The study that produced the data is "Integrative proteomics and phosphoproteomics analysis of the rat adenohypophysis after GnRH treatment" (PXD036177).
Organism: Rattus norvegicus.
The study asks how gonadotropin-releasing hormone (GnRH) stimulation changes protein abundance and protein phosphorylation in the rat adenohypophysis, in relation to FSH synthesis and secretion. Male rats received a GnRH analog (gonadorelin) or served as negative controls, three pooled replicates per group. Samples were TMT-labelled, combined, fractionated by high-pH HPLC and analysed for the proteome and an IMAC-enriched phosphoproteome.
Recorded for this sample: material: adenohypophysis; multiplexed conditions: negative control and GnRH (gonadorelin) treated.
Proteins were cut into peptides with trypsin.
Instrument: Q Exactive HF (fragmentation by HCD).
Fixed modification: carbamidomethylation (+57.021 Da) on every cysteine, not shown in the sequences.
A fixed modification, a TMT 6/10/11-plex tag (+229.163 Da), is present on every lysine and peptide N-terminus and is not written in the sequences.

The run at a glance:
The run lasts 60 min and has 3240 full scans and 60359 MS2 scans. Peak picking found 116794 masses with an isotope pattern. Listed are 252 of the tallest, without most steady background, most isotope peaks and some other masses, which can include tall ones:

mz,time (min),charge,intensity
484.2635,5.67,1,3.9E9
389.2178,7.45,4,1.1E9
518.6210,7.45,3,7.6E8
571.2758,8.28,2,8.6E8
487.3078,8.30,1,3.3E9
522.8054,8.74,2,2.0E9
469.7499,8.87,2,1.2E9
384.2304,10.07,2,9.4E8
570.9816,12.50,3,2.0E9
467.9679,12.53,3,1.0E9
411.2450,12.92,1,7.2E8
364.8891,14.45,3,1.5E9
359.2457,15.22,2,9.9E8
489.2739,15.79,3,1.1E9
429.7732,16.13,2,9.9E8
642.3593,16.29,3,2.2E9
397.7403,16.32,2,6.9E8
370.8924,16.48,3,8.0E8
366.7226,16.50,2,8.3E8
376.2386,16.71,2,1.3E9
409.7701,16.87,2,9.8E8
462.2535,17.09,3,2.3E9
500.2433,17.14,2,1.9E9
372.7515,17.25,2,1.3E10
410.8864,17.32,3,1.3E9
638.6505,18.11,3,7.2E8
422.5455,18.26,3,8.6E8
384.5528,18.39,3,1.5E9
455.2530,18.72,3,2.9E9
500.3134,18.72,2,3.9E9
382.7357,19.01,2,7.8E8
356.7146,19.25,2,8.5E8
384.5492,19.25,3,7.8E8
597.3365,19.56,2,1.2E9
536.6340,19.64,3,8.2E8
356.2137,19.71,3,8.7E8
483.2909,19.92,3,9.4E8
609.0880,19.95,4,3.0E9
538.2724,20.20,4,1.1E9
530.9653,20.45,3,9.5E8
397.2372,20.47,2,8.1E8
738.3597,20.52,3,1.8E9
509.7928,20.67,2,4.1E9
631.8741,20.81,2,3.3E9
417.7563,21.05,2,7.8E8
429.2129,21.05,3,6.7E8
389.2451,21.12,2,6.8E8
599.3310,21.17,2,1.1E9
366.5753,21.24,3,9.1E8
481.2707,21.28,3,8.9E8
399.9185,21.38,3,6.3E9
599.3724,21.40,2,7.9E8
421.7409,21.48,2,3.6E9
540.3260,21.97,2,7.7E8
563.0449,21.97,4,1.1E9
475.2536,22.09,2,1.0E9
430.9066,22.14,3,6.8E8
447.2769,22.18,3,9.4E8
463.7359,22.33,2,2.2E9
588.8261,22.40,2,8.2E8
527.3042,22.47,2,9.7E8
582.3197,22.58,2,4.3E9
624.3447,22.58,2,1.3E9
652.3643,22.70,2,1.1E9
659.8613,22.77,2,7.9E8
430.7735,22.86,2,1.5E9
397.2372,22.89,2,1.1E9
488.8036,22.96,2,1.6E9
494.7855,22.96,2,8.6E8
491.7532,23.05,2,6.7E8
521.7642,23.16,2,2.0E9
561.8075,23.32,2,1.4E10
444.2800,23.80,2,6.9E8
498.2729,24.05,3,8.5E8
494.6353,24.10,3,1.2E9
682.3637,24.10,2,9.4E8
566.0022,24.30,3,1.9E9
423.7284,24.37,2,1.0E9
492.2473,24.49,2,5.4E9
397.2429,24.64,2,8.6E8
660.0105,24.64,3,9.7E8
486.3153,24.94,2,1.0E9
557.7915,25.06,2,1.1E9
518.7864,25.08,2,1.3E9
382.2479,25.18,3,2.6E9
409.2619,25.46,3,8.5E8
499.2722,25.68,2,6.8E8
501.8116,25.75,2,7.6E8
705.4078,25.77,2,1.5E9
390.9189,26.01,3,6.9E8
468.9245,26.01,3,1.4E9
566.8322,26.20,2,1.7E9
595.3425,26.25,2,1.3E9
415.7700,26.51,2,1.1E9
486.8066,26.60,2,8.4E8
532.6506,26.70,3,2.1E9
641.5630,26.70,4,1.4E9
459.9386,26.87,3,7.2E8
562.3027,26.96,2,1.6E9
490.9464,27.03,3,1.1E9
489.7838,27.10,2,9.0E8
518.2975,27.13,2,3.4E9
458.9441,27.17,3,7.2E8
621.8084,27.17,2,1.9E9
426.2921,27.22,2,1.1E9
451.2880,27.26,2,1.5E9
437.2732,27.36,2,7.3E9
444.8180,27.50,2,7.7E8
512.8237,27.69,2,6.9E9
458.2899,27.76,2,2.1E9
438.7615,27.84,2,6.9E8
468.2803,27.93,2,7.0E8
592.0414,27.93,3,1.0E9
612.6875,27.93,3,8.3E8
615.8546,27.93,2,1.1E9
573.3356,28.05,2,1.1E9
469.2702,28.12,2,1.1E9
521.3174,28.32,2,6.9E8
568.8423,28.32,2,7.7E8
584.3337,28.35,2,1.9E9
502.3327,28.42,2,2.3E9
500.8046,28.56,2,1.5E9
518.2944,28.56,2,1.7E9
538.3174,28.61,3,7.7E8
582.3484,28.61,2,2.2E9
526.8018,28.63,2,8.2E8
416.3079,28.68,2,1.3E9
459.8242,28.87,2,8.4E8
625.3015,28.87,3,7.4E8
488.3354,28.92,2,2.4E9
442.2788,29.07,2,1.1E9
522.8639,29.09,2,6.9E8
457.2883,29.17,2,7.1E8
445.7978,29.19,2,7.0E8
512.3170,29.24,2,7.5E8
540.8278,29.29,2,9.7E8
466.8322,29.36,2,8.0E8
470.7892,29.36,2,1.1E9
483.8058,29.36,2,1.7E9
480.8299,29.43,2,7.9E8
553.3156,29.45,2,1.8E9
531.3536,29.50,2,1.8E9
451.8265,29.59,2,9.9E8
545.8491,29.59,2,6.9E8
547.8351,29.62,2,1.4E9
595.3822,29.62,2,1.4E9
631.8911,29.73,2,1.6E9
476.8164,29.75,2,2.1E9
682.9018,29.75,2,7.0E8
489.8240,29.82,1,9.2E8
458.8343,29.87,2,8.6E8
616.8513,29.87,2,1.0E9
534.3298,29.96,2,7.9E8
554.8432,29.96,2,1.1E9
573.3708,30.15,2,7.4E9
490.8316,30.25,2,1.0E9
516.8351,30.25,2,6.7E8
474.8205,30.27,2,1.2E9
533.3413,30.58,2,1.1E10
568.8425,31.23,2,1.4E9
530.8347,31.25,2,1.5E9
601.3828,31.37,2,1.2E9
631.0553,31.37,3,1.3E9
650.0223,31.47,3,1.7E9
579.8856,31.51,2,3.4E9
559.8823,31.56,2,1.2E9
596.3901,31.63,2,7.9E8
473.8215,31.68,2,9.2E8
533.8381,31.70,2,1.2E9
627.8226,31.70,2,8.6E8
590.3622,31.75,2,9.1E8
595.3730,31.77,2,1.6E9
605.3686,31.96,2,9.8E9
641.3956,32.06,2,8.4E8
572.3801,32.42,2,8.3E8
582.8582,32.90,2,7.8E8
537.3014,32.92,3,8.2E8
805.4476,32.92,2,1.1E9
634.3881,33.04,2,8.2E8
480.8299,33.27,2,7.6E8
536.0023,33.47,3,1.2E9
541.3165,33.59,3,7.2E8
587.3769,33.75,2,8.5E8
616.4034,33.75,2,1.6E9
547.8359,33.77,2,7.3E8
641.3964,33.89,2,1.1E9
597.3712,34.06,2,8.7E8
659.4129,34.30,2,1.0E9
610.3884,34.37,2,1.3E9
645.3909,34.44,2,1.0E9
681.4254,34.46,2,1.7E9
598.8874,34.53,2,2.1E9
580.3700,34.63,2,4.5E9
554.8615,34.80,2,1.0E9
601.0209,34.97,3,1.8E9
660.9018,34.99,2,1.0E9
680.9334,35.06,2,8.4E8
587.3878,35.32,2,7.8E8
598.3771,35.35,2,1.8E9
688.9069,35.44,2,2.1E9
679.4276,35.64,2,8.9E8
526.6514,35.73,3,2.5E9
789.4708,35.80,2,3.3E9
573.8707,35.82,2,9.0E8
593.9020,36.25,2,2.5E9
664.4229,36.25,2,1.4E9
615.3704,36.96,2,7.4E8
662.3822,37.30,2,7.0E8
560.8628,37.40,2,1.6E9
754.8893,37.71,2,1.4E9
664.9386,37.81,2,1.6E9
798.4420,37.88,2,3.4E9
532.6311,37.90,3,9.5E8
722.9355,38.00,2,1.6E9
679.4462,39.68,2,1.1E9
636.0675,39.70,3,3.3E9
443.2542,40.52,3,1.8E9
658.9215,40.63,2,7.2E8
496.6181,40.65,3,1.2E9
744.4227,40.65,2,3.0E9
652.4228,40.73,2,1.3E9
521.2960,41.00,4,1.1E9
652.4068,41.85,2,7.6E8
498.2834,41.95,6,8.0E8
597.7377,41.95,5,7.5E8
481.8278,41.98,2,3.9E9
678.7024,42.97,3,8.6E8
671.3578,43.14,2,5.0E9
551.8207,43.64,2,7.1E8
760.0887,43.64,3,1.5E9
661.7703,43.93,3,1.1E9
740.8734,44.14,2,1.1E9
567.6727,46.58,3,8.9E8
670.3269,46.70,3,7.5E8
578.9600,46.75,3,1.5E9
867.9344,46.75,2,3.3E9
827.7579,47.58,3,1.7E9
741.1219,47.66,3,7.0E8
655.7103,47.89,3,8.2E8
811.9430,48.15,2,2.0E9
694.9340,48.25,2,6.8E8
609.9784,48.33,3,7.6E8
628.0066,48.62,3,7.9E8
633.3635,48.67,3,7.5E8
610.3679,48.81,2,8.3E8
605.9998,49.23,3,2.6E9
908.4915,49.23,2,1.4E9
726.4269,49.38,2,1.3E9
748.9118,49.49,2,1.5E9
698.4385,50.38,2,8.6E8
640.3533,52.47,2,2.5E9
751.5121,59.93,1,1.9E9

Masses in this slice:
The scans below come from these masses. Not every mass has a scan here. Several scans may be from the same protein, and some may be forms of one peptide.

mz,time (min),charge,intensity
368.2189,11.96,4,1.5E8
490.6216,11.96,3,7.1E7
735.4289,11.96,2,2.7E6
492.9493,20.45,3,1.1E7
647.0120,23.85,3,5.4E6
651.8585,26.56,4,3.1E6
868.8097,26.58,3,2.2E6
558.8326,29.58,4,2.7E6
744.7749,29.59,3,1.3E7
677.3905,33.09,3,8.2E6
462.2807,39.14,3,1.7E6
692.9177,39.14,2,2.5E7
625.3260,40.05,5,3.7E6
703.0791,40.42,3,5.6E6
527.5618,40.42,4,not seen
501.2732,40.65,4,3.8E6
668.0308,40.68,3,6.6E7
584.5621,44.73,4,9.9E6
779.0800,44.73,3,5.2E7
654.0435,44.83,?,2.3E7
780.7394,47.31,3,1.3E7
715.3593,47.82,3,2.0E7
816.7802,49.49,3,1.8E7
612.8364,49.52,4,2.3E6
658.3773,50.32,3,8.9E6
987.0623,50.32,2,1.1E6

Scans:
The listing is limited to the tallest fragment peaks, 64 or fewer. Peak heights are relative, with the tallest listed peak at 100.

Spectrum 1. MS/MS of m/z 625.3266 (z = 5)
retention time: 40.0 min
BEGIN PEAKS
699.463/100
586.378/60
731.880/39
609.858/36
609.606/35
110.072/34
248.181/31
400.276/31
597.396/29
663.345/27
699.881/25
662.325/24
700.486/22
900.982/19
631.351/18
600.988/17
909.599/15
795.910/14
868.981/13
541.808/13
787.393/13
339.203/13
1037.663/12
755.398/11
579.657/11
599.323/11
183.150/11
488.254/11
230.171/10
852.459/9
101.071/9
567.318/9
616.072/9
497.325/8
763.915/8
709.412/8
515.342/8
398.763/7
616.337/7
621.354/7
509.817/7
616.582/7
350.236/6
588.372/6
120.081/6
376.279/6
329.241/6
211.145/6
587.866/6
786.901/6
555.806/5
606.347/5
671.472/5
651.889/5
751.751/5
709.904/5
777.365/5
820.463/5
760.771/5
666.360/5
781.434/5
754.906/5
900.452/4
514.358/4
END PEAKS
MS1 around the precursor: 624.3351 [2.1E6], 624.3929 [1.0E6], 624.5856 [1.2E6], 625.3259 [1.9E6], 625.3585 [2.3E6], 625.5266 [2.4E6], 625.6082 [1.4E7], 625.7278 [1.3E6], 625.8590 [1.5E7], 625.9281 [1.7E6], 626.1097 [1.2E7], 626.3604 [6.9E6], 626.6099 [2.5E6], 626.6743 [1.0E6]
Matched peaks: none made
Assignment: unassigned

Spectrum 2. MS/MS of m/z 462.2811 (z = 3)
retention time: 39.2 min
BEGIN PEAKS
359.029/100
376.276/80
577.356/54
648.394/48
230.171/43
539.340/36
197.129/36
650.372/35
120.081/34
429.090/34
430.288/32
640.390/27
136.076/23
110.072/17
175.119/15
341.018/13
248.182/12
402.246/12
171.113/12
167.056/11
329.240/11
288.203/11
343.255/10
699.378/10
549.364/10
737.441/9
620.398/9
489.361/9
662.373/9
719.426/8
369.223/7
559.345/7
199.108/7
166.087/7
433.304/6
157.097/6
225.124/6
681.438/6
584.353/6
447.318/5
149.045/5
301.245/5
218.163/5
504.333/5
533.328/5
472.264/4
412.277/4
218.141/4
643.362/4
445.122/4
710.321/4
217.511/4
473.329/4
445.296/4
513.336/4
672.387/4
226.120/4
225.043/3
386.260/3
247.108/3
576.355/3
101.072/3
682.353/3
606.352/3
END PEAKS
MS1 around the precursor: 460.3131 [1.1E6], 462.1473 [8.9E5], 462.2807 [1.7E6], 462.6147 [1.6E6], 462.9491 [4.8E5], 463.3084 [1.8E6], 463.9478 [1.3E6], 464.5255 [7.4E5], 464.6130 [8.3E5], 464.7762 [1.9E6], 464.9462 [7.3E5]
Matched peaks: 376.276 is y1+ +K | 539.340 is y2+ +Y | 640.390 is y3+ +T | 737.441 is y4+ +P | 369.223 is y4++ | 329.240 is b1+ +V | 430.288 is b2+ +T | 577.356 is b3+ +F | 648.394 is b4+ +A | 719.426 is y4-H2O+ | 412.277 is b2-H2O+ | 559.345 is b3-H2O+ | 301.245 is a1+ | 549.364 is a3+ | 620.398 is a4+ | 171.113 is internal PT-CO | 199.108 is internal PT | 120.081 is Imm-F | 136.076 is Imm-Y | 230.171 is whole tag
Assignment: VTFAPTYK
Estimated probability: 99%
Other contenders: nothing close

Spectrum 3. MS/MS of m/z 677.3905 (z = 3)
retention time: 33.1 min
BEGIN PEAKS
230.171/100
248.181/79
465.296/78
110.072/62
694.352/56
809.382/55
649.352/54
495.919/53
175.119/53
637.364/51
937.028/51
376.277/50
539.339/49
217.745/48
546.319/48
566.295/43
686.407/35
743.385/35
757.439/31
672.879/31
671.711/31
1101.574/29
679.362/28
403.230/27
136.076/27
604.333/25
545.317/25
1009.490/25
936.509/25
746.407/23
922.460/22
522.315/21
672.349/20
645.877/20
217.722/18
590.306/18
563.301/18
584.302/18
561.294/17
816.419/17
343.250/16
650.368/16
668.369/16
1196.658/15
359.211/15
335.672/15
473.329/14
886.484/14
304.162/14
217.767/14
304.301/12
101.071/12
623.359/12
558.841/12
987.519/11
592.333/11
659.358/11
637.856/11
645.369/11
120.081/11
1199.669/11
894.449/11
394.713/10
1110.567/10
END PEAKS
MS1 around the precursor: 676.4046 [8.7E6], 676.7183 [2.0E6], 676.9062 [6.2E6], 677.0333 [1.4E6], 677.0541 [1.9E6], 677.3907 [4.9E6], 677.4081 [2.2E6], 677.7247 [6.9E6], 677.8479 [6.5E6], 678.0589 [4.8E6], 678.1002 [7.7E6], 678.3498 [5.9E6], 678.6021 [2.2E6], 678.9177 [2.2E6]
Matched peaks: 376.277 is y1+ +K | 539.339 is y2+ +Y | 686.407 is y3+ +F | 757.439 is y4+ +A | 886.484 is y5+ +E | 987.519 is y6+ +T | 1101.574 is y7+ +N | 343.250 is b1+ +L | 465.296 is b4++ +KND | 522.315 is b5++ +N | 637.364 is b7++ +TE | 672.879 is b8++ +A | 746.407 is b9++ +F | 671.711 is parent-NH3+++ | 120.081 is Imm-F | 136.076 is Imm-Y | 230.171 is whole tag
Assignment: LKNDNTEAFYK
Estimated probability: 99%
Other contenders: nothing close

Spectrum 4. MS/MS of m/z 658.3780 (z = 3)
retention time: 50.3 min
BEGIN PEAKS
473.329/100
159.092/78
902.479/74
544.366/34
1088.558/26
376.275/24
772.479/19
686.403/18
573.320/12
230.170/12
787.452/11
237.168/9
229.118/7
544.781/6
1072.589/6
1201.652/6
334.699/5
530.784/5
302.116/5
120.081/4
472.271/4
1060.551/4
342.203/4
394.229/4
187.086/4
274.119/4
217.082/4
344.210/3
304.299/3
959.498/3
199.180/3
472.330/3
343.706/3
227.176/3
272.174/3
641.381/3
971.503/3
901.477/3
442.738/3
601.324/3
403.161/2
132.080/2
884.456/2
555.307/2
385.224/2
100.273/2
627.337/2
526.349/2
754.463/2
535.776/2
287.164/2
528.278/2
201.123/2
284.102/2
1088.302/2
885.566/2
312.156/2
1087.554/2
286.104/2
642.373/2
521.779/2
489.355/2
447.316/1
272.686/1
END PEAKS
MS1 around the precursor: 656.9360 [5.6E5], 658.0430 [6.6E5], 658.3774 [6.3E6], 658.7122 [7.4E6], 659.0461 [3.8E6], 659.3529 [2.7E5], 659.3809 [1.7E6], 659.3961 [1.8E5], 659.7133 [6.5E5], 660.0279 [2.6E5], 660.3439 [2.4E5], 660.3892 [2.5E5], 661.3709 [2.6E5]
Matched peaks: 376.275 is y1+ +K | 473.329 is y2+ +P | 237.168 is y2++ | 544.366 is y3+ +A | 272.686 is y3++ | 772.479 is y5+ +LD | 885.566 is y6+ +L | 344.210 is b1+ +N | 472.271 is b2+ +Q | 573.320 is b3+ +T | 686.403 is b4+ +L | 787.452 is b5+ +T | 902.479 is b6+ +D | 1088.558 is b7+ +W | 1201.652 is b8+ +L | 641.381 is y4-H2O+ | 754.463 is y5-H2O+ | 555.307 is b3-H2O+ | 199.180 is internal LL-CO | 201.123 is internal LD-CO | 217.082 is internal TD | 227.176 is internal LL | 229.118 is internal LD | 274.119 is internal DW-CO | 302.116 is internal DW | 342.203 is internal LLD | 403.161 is internal TDW | 528.278 is internal DWLL | 159.092 is Imm-W | 230.170 is whole tag
Assignment: NQTLTDWLLDAPK
Estimated probability: 99%
Other contenders: nothing close

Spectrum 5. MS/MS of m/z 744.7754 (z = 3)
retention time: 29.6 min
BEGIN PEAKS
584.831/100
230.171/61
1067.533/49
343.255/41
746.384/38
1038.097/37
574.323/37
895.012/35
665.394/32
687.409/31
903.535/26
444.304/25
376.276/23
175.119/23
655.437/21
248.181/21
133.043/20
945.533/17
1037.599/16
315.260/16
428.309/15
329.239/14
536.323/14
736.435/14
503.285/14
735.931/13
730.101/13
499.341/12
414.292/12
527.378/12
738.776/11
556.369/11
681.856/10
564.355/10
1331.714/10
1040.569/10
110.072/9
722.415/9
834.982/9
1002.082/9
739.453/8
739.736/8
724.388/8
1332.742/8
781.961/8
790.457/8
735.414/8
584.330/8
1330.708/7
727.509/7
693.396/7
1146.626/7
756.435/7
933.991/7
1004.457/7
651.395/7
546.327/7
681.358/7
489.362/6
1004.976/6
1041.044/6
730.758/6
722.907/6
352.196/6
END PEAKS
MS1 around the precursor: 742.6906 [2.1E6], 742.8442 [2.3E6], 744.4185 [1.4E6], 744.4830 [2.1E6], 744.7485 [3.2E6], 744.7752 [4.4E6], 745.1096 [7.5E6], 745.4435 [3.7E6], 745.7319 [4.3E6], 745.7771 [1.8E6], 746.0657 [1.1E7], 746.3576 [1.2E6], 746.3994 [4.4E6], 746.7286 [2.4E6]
Matched peaks: 376.276 is y1+ +K | 564.355 is y3+ +TS | 693.396 is y4+ +E | 903.535 is y6+ +PL | 781.961 is y10++ | 895.012 is y12++ +PE | 945.533 is y13++ +T | 343.255 is b1+ +L | 444.304 is b2+ +T | 665.394 is b8++ | 834.982 is b11++ +PLE | 315.260 is a1+ | 738.776 is parent-H2O+++ | 655.437 is internal SKPL | 230.171 is whole tag
Assignment: LTPESQSKPLETSK
Estimated probability: 99%
Other contenders: nothing close

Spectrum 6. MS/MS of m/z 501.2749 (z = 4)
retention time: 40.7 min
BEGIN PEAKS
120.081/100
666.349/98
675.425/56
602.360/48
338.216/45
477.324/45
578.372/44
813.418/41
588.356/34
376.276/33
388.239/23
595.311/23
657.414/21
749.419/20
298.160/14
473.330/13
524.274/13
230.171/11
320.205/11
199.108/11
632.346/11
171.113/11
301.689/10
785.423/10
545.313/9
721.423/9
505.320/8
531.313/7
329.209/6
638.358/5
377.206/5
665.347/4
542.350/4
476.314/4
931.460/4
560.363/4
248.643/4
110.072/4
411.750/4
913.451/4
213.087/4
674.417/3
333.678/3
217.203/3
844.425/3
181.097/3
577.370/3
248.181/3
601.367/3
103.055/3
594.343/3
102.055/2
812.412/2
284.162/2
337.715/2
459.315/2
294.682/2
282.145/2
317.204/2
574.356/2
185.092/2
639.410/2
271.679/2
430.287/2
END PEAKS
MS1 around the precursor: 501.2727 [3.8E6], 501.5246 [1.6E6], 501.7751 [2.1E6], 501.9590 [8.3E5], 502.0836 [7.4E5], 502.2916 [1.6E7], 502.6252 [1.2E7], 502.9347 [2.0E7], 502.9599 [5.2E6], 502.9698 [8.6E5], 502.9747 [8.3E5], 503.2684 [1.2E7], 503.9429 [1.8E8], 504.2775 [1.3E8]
Matched peaks: 376.276 is y1+ +K | 505.320 is y2+ +E | 301.689 is y3++ +P | 317.204 is b1+ +S | 430.287 is b2+ +I | 545.313 is b3+ +D | 632.346 is b4+ +S | 844.425 is b6+ +PD | 931.460 is b7+ +S | 913.451 is b7-H2O+ | 102.055 is Imm-E | 230.171 is whole tag
Assignment: SIDSPDSLENIPEK
Estimated probability: 95%
Other contenders: nothing close

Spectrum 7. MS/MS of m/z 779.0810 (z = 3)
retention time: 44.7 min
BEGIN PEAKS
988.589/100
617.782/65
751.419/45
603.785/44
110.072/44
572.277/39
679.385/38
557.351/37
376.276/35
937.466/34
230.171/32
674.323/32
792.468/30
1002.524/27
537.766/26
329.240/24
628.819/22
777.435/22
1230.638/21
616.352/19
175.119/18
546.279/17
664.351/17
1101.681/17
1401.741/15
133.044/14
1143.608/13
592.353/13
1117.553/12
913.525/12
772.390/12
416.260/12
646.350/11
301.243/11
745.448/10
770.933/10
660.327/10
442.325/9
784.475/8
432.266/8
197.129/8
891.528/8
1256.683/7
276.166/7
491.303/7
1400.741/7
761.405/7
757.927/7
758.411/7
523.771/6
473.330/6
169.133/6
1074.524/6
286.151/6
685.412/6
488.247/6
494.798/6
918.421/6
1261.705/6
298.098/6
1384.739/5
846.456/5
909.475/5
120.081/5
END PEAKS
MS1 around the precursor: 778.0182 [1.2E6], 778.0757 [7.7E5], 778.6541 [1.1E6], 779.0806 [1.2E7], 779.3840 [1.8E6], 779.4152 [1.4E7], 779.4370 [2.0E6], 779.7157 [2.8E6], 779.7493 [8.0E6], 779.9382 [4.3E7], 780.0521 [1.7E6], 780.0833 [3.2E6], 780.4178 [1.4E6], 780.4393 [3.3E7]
Matched peaks: 376.276 is y1+ +K | 491.303 is y2+ +D | 592.353 is y3+ +T | 679.385 is y4+ +S | 792.468 is y5+ +L | 891.528 is y6+ +V | 988.589 is y7+ +P | 494.798 is y7++ | 1101.681 is y8+ +L | 1261.705 is y9+ +C | 664.351 is b4+ | 777.435 is b5+ +L | 937.466 is b6+ +C | 1074.524 is b7+ +H | 537.766 is b7++ | 617.782 is b8++ +C | 674.323 is b9++ +L | 772.390 is b11++ +PV | 909.475 is a6+ | 169.133 is internal PV-CO | 197.129 is internal PV | 298.098 is internal CH | 110.072 is Imm-H | 133.044 is Imm-C(cam) | 230.171 is whole tag
Assignment: EAYALCHCLPVLSTDK
Estimated probability: 99%
Other contenders: nothing close

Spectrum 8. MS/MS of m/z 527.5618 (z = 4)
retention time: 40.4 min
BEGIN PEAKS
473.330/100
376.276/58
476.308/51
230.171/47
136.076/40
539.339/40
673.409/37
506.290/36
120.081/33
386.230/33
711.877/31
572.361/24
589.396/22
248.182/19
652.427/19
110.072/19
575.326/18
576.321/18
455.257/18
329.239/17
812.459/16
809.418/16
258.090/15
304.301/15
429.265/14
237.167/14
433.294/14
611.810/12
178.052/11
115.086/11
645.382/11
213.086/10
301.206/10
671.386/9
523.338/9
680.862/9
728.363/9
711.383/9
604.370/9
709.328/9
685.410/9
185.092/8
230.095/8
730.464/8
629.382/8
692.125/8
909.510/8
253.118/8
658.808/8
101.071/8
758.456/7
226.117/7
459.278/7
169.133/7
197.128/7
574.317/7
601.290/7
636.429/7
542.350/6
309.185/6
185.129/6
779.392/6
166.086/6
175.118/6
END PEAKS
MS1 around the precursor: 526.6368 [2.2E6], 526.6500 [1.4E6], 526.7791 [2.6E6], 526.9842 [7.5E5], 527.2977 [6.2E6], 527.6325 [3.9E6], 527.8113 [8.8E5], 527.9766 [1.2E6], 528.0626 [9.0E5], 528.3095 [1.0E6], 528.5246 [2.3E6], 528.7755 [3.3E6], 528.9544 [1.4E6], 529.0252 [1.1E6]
Matched peaks: 376.276 is y1+ +K | 473.330 is y2+ +P | 237.167 is y2++ | 685.410 is y4+ +PD | 301.206 is b1+ +A | 429.265 is b2+ +Q | 812.459 is b6+ | 101.071 is Imm-Q | 230.171 is whole tag
Assignment: AQPSAQISPVLTPDPK
Estimated probability: 90%
Other contenders: nothing close

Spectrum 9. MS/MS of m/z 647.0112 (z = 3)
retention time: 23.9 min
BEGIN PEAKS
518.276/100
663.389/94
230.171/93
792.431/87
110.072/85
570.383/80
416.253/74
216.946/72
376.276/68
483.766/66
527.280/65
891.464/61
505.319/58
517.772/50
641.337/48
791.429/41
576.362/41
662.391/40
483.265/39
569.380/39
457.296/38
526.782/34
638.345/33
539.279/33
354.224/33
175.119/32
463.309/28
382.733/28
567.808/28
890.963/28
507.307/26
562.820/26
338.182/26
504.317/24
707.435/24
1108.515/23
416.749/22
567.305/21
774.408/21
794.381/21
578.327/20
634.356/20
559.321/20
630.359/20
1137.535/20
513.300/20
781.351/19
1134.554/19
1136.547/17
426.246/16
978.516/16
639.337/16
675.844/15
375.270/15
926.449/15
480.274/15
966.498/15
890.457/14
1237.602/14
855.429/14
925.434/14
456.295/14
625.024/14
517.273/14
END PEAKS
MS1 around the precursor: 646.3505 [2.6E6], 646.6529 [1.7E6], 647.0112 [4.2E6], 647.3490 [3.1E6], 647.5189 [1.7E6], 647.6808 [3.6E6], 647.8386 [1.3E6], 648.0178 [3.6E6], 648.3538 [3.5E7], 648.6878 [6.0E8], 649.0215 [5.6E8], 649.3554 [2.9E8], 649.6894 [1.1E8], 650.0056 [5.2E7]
Matched peaks: 376.276 is y1+ +K | 505.319 is y2+ +E | 634.356 is y3+ +E | 794.381 is y4+ +C | 1108.515 is y6+ +QW | 416.253 is b3++ +KEN(deam) | 480.274 is b4++ +Q | 641.337 is parent-NH3+++ | 230.171 is whole tag
Assignment: KEN(deam)QWCEEK
Estimated probability: 65%
Other contenders: something unlisted [35%]

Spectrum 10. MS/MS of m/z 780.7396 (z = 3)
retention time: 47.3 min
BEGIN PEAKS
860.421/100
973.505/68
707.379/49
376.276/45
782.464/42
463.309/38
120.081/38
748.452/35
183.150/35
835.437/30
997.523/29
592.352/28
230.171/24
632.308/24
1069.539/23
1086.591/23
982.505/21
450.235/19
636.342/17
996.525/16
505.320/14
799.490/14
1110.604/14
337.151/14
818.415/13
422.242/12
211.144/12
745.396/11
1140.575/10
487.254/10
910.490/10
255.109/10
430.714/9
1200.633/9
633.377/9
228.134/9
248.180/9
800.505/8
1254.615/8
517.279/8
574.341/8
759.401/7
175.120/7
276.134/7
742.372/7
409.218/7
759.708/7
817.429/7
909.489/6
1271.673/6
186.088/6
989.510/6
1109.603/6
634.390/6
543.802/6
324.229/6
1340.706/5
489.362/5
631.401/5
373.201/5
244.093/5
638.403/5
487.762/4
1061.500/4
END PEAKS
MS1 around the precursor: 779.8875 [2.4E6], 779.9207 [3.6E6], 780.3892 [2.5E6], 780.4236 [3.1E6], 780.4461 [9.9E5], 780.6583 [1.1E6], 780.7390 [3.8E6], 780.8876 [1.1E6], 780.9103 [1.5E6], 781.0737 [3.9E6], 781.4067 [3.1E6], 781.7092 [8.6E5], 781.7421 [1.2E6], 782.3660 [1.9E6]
Matched peaks: 376.276 is y1+ +K | 463.309 is y2+ +S | 592.352 is y3+ +E | 707.379 is y4+ +D | 835.437 is y5+ +Q | 982.505 is y6+ +F | 1069.539 is y7+ +S | 1140.575 is y8+ +A | 1254.615 is y9+ +N | 517.279 is b3+ +SAE | 632.308 is b4+ +D | 745.396 is b5+ +L | 860.421 is b6+ +D | 973.505 is b7+ +L | 1086.591 is b8+ +L | 1200.633 is b9+ +N | 1271.673 is b10+ +A | 574.341 is y3-H2O+ | 817.429 is y5-H2O+ | 818.415 is y5-NH3+ | 409.218 is y5-H2O++ | 186.088 is internal NA | 228.134 is internal LN | 244.093 is internal QD | 276.134 is internal FQ | 120.081 is Imm-F | 230.171 is whole tag
Assignment: SAEDLDLLNASFQDESK
Estimated probability: 99%
Other contenders: nothing close

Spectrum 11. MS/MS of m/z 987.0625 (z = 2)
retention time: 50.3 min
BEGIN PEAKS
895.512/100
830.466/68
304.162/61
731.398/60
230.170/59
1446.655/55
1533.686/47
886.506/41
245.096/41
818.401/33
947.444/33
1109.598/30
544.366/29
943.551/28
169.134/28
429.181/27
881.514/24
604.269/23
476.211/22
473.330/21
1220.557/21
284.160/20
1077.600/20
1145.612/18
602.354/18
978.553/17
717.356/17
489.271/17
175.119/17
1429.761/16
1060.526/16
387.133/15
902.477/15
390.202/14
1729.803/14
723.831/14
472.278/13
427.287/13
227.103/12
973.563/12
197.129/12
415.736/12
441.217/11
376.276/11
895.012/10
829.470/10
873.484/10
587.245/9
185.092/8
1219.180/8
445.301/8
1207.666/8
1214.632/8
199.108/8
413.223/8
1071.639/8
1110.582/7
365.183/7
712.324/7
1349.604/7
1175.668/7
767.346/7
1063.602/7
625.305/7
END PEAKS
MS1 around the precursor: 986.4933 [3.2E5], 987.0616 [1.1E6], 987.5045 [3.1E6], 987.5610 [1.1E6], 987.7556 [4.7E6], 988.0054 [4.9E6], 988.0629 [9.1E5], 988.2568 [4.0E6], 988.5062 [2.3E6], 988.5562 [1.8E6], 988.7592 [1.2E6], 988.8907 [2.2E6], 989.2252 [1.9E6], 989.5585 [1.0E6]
Same neutral mass as scan 4, in a different charge state and at about the same time. Recurring here: scan 4's b2+, b6+, y1+, y2+ and y3+.
Matched peaks: 376.276 is y1+ +K | 473.330 is y2+ +P | 544.366 is y3+ +A | 1071.639 is y7+ | 472.278 is b2+ +NQ | 902.477 is b6+ | 1429.761 is b10+ | 978.553 is parent-NH3++ | 230.170 is whole tag
Assignment: NQTLTDWLLDAPK
Estimated probability: 90%
Other contenders: nothing close
Looks chimeric with: CVLEVISDSLSKPSPM(ox)PVSPECLETLQGDER/4 at m/z 987.51, with 175.119 is y1+ | 304.162 is y2+ | 476.211 is y4+ | 489.271 is b2+ | 602.354 is b3+ | 604.269 is y5+ | 717.356 is y6+ | 731.398 is b4+ | 818.401 is y7+ | 830.466 is b5+ | 943.551 is b6+ | 947.444 is y8+ | 1060.526 is y9+ | 1145.612 is b8+ | 1220.557 is y10+ | 1349.604 is y11+ | 1446.655 is y12+ | 1533.686 is y13+ | 1729.803 is y15+

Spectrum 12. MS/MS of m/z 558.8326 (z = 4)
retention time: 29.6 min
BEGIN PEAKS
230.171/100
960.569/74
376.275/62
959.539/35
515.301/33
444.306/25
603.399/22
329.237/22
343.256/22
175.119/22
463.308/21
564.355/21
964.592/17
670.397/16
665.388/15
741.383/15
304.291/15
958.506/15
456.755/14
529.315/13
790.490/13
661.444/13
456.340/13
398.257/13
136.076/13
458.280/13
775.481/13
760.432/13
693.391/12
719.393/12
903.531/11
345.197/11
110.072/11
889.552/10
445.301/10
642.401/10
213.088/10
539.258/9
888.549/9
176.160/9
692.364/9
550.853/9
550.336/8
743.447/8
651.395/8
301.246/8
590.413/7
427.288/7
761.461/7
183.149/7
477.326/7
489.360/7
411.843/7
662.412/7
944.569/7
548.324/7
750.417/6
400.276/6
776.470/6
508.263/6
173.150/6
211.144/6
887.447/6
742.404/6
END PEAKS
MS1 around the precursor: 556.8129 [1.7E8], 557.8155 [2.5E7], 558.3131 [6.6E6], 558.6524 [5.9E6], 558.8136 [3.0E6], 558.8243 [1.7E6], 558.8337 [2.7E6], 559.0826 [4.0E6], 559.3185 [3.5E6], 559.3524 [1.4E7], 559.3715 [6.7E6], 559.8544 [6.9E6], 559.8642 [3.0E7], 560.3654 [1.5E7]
Same neutral mass as scan 5, in a different charge state and at about the same time. Shared peaks include scan 5's b1+, b2+, b8++, y1+, y3+, y4+ and y6+.
Matched peaks: 376.275 is y1+ +K | 463.308 is y2+ +S | 564.355 is y3+ +T | 693.391 is y4+ +E | 903.531 is y6+ +PL | 343.256 is b1+ +L | 444.306 is b2+ +T | 670.397 is b4+ +PE | 665.388 is b8++ | 445.301 is y2-H2O+ | 761.461 is b10-H2O++ | 642.401 is a4+ | 230.171 is whole tag
Assignment: LTPESQSKPLETSK
Estimated probability: 99%
Other contenders: nothing close

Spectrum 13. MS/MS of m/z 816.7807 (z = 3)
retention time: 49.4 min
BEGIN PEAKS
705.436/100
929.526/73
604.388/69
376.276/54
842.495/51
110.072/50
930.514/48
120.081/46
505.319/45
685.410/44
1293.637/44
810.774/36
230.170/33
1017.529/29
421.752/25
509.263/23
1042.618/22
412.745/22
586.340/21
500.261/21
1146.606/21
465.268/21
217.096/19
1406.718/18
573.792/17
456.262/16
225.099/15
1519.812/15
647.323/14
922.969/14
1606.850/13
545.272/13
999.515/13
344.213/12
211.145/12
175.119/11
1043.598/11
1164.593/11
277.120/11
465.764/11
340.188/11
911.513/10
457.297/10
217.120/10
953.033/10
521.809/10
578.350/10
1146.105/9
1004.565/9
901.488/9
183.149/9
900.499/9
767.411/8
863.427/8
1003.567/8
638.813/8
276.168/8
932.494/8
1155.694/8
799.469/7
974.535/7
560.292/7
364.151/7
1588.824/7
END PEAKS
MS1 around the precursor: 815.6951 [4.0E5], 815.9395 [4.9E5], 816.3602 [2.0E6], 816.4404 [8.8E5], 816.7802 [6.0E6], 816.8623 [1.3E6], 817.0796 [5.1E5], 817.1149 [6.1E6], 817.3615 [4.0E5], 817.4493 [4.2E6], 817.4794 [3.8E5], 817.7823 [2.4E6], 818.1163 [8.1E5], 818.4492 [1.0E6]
Matched peaks: 376.276 is y1+ +K | 505.319 is y2+ +E | 604.388 is y3+ +V | 705.436 is y4+ +T | 842.495 is y5+ +H | 421.752 is y5++ | 929.526 is y6+ +S | 465.268 is y6++ | 1042.618 is y7+ +L | 521.809 is y7++ | 1155.694 is y8+ +L | 578.350 is y8++ | 344.213 is b1+ +N | 457.297 is b2+ +I | 586.340 is b3+ +E | 685.410 is b4+ +V | 1017.529 is b7+ +MNS | 1164.593 is b8+ +F | 1293.637 is b9+ +E | 1406.718 is b10+ +L | 1519.812 is b11+ +L | 1606.850 is b12+ +S | 922.969 is b14++ +HT | 412.745 is y5-H2O++ | 911.513 is y6-H2O+ | 456.262 is y6-H2O++ | 999.515 is b7-H2O+ | 1588.824 is b12-H2O+ | 810.774 is parent-H2O+++ | 225.099 is internal SH | 277.120 is internal FE | 364.151 is internal SFE | 110.072 is Imm-H | 120.081 is Imm-F | 230.170 is whole tag
Assignment: NIEVMNSFELLSHTVEK
Estimated probability: 99%
Other contenders: nothing close

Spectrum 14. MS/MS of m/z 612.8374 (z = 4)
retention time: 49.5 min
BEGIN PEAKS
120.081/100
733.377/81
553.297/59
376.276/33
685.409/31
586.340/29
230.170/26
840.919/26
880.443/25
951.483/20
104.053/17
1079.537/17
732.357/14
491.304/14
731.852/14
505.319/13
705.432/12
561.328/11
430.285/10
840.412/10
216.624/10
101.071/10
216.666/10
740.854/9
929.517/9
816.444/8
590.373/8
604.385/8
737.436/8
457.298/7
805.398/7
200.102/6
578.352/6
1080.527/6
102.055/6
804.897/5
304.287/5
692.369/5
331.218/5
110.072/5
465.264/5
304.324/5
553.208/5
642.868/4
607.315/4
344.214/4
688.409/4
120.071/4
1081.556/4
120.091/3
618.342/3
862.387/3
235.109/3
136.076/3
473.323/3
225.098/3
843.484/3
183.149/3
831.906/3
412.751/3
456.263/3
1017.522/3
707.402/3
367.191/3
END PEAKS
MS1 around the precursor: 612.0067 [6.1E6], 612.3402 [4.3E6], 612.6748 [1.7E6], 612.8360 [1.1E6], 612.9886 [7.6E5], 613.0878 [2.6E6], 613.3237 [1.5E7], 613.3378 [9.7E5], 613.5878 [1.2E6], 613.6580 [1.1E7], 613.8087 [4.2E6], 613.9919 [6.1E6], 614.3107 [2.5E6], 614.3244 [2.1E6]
Same neutral mass as scan 13, at another charge and at about the same time. Recurring here: scan 13's b7+, y1+, y2+, y3+, y4+, y6+, y6++ and y8++.
Matched peaks: 376.276 is y1+ +K | 505.319 is y2+ +E | 604.385 is y3+ +V | 705.432 is y4+ +T | 929.517 is y6+ +SH | 465.264 is y6++ | 578.352 is y8++ +LL | 642.868 is y9++ +E | 344.214 is b1+ +N | 457.298 is b2+ +I | 586.340 is b3+ +E | 685.409 is b4+ +V | 816.444 is b5+ +M | 1017.522 is b7+ +NS | 688.409 is y4-NH3+ | 412.751 is y5-H2O++ | 456.263 is y6-H2O++ | 707.402 is y10-H2O++ | 102.055 is Imm-E | 104.053 is Imm-M | 110.072 is Imm-H | 120.081 is Imm-F | 230.170 is whole tag
Assignment: NIEVMNSFELLSHTVEK
Estimated probability: 99%
Other contenders: nothing close

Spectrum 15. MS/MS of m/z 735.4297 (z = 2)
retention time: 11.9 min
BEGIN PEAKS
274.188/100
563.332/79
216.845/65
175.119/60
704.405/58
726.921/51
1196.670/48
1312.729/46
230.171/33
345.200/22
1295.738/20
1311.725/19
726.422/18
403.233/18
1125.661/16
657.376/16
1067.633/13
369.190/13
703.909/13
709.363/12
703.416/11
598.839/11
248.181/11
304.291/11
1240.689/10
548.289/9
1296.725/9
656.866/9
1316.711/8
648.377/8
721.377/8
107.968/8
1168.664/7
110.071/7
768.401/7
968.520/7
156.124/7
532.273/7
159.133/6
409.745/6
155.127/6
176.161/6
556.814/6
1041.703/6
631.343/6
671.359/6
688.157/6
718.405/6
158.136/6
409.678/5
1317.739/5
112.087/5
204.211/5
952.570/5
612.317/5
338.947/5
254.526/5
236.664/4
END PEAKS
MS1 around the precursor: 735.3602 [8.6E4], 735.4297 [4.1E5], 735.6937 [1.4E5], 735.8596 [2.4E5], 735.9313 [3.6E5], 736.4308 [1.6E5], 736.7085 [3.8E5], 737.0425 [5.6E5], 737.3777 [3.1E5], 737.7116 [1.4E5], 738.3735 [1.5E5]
Matched peaks: 175.119 is y1+ +R | 274.188 is y2+ +V | 403.233 is y3+ +E | 532.273 is y4+ +E | 631.343 is y5+ +V | 768.401 is y6+ +H | 1125.661 is y7+ +K | 563.332 is y7++ | 345.200 is b1+ +D | 1067.633 is b5+ | 1196.670 is b6+ +E | 598.839 is b6++ | 1295.738 is b7+ +V | 648.377 is b7++ | 726.422 is parent-H2O++ | 726.921 is parent-NH3++ | 110.071 is Imm-H | 112.087 is Imm-R-NH3 | 230.171 is whole tag
Assignment: DKHVEEVR
Estimated probability: 99%
Other contenders: nothing close

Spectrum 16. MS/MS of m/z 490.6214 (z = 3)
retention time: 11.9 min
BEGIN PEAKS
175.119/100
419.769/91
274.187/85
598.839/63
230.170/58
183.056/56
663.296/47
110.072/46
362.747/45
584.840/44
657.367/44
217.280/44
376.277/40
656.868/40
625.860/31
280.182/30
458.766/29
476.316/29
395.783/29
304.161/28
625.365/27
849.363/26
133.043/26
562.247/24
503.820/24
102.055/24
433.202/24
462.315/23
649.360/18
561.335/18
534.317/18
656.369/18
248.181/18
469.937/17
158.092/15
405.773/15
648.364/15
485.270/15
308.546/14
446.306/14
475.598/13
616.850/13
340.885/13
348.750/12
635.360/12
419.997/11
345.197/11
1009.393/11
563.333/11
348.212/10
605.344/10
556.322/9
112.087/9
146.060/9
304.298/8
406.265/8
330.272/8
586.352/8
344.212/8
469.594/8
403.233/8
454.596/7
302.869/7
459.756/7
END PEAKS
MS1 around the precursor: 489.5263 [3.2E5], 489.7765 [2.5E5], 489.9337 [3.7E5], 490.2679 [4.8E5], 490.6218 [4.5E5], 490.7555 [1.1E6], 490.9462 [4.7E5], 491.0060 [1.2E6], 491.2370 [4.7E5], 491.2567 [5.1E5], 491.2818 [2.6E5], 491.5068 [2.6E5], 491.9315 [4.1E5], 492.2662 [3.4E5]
Same neutral mass as scan 15, at another charge and at about the same time. Recurring here: that scan's b1+, b6++, y1+, y2+, y3+ and y7++.
Matched peaks: 175.119 is y1+ +R | 274.187 is y2+ +V | 403.233 is y3+ +E | 563.333 is y7++ | 345.197 is b1+ +D | 534.317 is b5++ | 598.839 is b6++ +E | 158.092 is y1-NH3+ | 102.055 is Imm-E | 110.072 is Imm-H | 112.087 is Imm-R-NH3 | 230.170 is whole tag
Assignment: DKHVEEVR
Estimated probability: 95%
Other contenders: nothing close

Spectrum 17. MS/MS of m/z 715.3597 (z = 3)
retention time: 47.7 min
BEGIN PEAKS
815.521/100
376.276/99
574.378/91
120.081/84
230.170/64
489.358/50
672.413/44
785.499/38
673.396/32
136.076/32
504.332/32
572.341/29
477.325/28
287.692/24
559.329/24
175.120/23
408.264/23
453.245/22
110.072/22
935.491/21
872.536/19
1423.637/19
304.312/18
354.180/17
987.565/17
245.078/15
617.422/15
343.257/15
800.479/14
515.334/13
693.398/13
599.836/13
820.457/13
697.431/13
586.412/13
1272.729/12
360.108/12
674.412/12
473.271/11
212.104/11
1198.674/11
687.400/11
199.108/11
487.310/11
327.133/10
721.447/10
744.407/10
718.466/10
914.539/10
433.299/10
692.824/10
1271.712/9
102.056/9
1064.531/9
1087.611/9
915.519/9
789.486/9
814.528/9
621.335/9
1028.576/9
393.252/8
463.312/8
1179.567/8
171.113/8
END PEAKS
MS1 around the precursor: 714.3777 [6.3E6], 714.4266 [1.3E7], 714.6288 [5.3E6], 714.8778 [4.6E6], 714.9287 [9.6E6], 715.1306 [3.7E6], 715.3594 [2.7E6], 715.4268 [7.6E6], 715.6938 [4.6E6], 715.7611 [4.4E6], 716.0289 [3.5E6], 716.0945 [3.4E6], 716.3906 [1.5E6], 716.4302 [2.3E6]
Matched peaks: 376.276 is y1+ +K | 477.325 is y2+ +T | 574.378 is y3+ +P | 287.692 is y3++ | 721.447 is y4+ +F | 473.271 is b2+ +GW | 572.341 is b3+ +V | 673.396 is b4+ +T | 820.457 is b5+ +F | 935.491 is b6+ +D | 1064.531 is b7+ +E | 1179.567 is b8+ +D | 1423.637 is b10+ +ED | 102.056 is Imm-E | 120.081 is Imm-F | 230.170 is whole tag
Assignment: GWVTFDEDEDFPTK
Estimated probability: 99%
Other contenders: nothing close
Looks chimeric with: DTILLSDQTLPTIQK/3 at m/z 715.43, with 504.332 is y2+ | 559.329 is b3+ | 617.422 is y3+ | 672.413 is b4+ | 718.466 is y4+ | 785.499 is b5+ | 815.521 is y5+ | 872.536 is b6+ | 987.565 is b7+

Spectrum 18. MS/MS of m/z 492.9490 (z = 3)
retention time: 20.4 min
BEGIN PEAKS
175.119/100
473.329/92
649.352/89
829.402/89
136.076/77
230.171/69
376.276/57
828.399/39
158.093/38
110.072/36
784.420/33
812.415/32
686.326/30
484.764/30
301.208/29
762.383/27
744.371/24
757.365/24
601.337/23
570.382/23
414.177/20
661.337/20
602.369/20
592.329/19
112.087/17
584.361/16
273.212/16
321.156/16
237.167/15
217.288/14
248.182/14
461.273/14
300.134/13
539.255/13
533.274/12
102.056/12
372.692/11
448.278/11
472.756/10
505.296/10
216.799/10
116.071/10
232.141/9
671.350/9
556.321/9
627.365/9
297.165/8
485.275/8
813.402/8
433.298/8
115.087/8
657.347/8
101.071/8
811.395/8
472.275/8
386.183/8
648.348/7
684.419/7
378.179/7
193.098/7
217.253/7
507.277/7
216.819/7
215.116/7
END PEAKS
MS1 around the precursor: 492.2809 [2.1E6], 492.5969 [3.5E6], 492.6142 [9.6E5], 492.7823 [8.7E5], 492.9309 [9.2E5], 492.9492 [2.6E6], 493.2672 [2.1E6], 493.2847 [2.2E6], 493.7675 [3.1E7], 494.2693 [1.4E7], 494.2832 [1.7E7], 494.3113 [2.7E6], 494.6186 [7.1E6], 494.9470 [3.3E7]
Matched peaks: 376.276 is y1+ +K | 473.329 is y2+ +P | 237.167 is y2++ | 602.369 is y3+ +E | 533.274 is b3+ +ESS | 661.337 is b4+ +Q | 762.383 is b5+ +T | 584.361 is y3-H2O+ | 744.371 is b5-H2O+ | 101.071 is Imm-Q | 102.056 is Imm-E | 230.171 is whole tag
Assignment: ESSQTIEPK
Estimated probability: 99%
Other contenders: nothing close
Looks chimeric with: AFGSGYR/2 at m/z 493.77, with 175.119 is y1+ | 448.278 is b2+ | 505.296 is b3+ | 539.255 is y5+ | 592.329 is b4+ | 649.352 is b5+ | 686.326 is y6+ | 812.415 is b6+

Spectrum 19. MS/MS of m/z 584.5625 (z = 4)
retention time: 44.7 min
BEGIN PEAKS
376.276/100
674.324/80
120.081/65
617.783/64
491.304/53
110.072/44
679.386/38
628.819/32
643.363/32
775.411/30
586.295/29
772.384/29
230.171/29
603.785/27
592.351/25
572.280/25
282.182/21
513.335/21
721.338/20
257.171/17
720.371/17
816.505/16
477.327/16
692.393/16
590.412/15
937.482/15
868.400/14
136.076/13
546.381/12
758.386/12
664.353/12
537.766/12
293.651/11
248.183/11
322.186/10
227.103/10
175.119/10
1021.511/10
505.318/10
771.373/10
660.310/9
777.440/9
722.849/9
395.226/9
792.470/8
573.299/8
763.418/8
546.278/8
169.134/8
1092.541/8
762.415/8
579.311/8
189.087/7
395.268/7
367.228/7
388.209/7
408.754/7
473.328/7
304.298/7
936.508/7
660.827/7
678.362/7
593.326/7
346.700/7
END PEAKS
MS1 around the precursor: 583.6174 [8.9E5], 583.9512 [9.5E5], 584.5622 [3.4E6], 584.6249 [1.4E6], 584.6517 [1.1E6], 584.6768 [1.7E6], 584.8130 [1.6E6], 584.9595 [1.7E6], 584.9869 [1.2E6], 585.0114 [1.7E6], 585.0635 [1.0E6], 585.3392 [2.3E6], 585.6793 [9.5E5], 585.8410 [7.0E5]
The same neutral mass as scan 7, at another charge and at about the same time. The peaks in common include scan 7's b8++, b9++, b11++, y1+, y2+, y3+, y4+ and y5+.
Matched peaks: 376.276 is y1+ +K | 491.304 is y2+ +D | 592.351 is y3+ +T | 679.386 is y4+ +S | 792.470 is y5+ +L | 664.353 is b4+ | 777.440 is b5+ +L | 537.766 is b7++ +CH | 617.783 is b8++ +C | 674.324 is b9++ +L | 722.849 is b10++ +P | 772.384 is b11++ +V | 189.087 is internal ST | 110.072 is Imm-H | 136.076 is Imm-Y | 230.171 is whole tag
Assignment: EAYALCHCLPVLSTDK
Estimated probability: 99%
Other contenders: nothing close
Looks chimeric with: HPDLPFPEITK/3 at m/z 584.68, with 477.327 is y2+ | 579.311 is b3+ | 590.412 is y3+ | 692.393 is b4+ | 816.505 is y5+

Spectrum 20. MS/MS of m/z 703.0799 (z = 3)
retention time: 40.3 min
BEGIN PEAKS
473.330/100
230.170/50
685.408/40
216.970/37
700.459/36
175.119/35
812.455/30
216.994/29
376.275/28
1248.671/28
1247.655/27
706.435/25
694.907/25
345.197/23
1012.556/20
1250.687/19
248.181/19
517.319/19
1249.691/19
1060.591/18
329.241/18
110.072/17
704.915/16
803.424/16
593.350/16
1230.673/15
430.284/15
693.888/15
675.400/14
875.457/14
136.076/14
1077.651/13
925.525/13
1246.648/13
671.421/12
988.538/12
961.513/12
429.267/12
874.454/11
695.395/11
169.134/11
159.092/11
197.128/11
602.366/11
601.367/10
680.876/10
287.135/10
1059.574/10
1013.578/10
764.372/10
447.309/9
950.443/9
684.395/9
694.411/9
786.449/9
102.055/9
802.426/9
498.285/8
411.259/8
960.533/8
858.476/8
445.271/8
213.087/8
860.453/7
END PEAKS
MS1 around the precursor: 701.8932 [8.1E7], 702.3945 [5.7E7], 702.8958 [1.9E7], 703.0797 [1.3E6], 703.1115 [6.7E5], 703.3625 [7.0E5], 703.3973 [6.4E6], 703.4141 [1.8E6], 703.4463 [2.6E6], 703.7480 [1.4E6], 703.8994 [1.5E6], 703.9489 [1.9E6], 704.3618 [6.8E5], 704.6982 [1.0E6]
Same neutral mass as scan 8, in a different charge state and at about the same time. Recurring here: scan 8's b2+, b6+, y1+, y2+ and y4+.
Matched peaks: 376.275 is y1+ +K | 473.330 is y2+ +P | 685.408 is y4+ +PD | 786.449 is y5+ +T | 429.267 is b2+ +AQ | 684.395 is b5+ +PSA | 812.455 is b6+ +Q | 925.525 is b7+ +I | 1012.556 is b8+ +S | 1077.651 is y8-H2O+ | 411.259 is b2-H2O+ | 287.135 is internal SAQ | 230.170 is whole tag
Assignment: AQPSAQISPVLTPDPK
Estimated probability: 99%
Other contenders: nothing close

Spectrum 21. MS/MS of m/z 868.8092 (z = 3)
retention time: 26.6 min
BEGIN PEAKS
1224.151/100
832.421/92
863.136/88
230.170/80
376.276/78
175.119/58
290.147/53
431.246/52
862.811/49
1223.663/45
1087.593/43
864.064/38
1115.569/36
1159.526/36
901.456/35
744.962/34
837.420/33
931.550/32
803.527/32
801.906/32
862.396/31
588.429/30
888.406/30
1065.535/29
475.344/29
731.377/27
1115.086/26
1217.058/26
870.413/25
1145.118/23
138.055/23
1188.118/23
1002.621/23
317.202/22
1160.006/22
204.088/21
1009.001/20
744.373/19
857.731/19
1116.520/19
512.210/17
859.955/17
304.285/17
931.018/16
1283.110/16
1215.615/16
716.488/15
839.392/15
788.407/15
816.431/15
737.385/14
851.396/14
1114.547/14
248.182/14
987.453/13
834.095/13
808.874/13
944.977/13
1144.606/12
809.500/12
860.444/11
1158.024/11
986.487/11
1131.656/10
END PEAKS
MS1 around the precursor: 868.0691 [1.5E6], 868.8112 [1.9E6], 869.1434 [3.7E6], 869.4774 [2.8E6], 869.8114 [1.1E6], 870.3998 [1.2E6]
Matched peaks: 376.276 is y1+ +K | 475.344 is y2+ +V | 588.429 is y3+ +L | 716.488 is y4+ +Q | 803.527 is y5+ +S | 1002.621 is y7+ +AQ | 1131.656 is y8+ +E | 744.962 is y9++ +K | 931.018 is y12++ +NEE | 1087.593 is y15++ +PSE | 1144.606 is y16++ +N | 317.202 is b1+ +S | 431.246 is b2+ +N | 744.373 is b5+ +PSE | 987.453 is b7+ +NE | 1116.520 is b8+ +E | 737.385 is b9++ +K | 801.906 is b10++ +E | 837.420 is b11++ +A | 901.456 is b12++ +Q | 944.977 is b13++ +S | 1009.001 is b14++ +Q | 1065.535 is b15++ +L | 1115.086 is b16++ +V | 862.811 is parent-H2O+++ | 863.136 is parent-NH3+++ | 230.170 is whole tag
Assignment: SNPSENEEKEAQSQLVK
Estimated probability: 99%
Other contenders: nothing close

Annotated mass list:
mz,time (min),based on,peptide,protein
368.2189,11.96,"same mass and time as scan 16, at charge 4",DKHVEEVR,Stmn1
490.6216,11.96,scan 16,DKHVEEVR,Stmn1
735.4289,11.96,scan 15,DKHVEEVR,Stmn1
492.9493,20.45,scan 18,ESSQTIEPK,Synj1
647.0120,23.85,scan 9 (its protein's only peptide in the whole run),KEN(deam)QWCEEK (uncertain),"Skp1, if the peptide is right (rests on one peptide)"
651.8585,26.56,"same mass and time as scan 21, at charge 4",SNPSENEEKEAQSQLVK,Dnajc3
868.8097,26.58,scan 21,SNPSENEEKEAQSQLVK,Dnajc3
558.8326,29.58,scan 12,LTPESQSKPLETSK,Synj1
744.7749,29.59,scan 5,LTPESQSKPLETSK,Synj1
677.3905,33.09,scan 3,LKNDNTEAFYK,Dnajc3
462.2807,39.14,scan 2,VTFAPTYK,Synj1
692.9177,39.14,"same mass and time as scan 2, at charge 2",VTFAPTYK,Synj1
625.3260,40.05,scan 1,not assigned,-
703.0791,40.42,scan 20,AQPSAQISPVLTPDPK,Synj1
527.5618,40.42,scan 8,AQPSAQISPVLTPDPK,Synj1
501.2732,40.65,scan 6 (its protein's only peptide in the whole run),SIDSPDSLENIPEK,Rhoa (rests on one peptide)
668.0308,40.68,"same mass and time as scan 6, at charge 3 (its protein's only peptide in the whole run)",SIDSPDSLENIPEK,Rhoa (rests on one peptide)
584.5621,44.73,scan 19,EAYALCHCLPVLSTDK,Cops6
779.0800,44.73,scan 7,EAYALCHCLPVLSTDK,Cops6
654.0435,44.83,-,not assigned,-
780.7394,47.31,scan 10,SAEDLDLLNASFQDESK,Synj1
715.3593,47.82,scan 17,GWVTFDEDEDFPTK,Synj1
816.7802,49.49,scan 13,NIEVMNSFELLSHTVEK,Cops6
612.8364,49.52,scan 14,NIEVMNSFELLSHTVEK,Cops6
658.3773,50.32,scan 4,NQTLTDWLLDAPK,Synj1
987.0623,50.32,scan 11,NQTLTDWLLDAPK,Synj1

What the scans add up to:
- Scans 2, 4, 5, 8, 10, 11, 12, 17, 18 and 20: 7 peptides of Synaptojanin-1 (Synj1, Q62910). These scans cover residues 555-567, 778-785, 820-836, 1095-1103, 1216-1229, 1343-1358 and 1486-1499 of its 1574 residues.
- Scans 3 and 21: 2 peptides of DnaJ homolog subfamily C member 3 (Dnajc3, Q9R0T3). These scans cover residues 134-150 and 217-227 of its 504 residues.
- Scans 7, 13, 14 and 19: 2 peptides of COP9 signalosome complex subunit 6 (Cops6, A0ABK0LM17). These scans cover residues 126-142 and 305-320 of its 377 residues.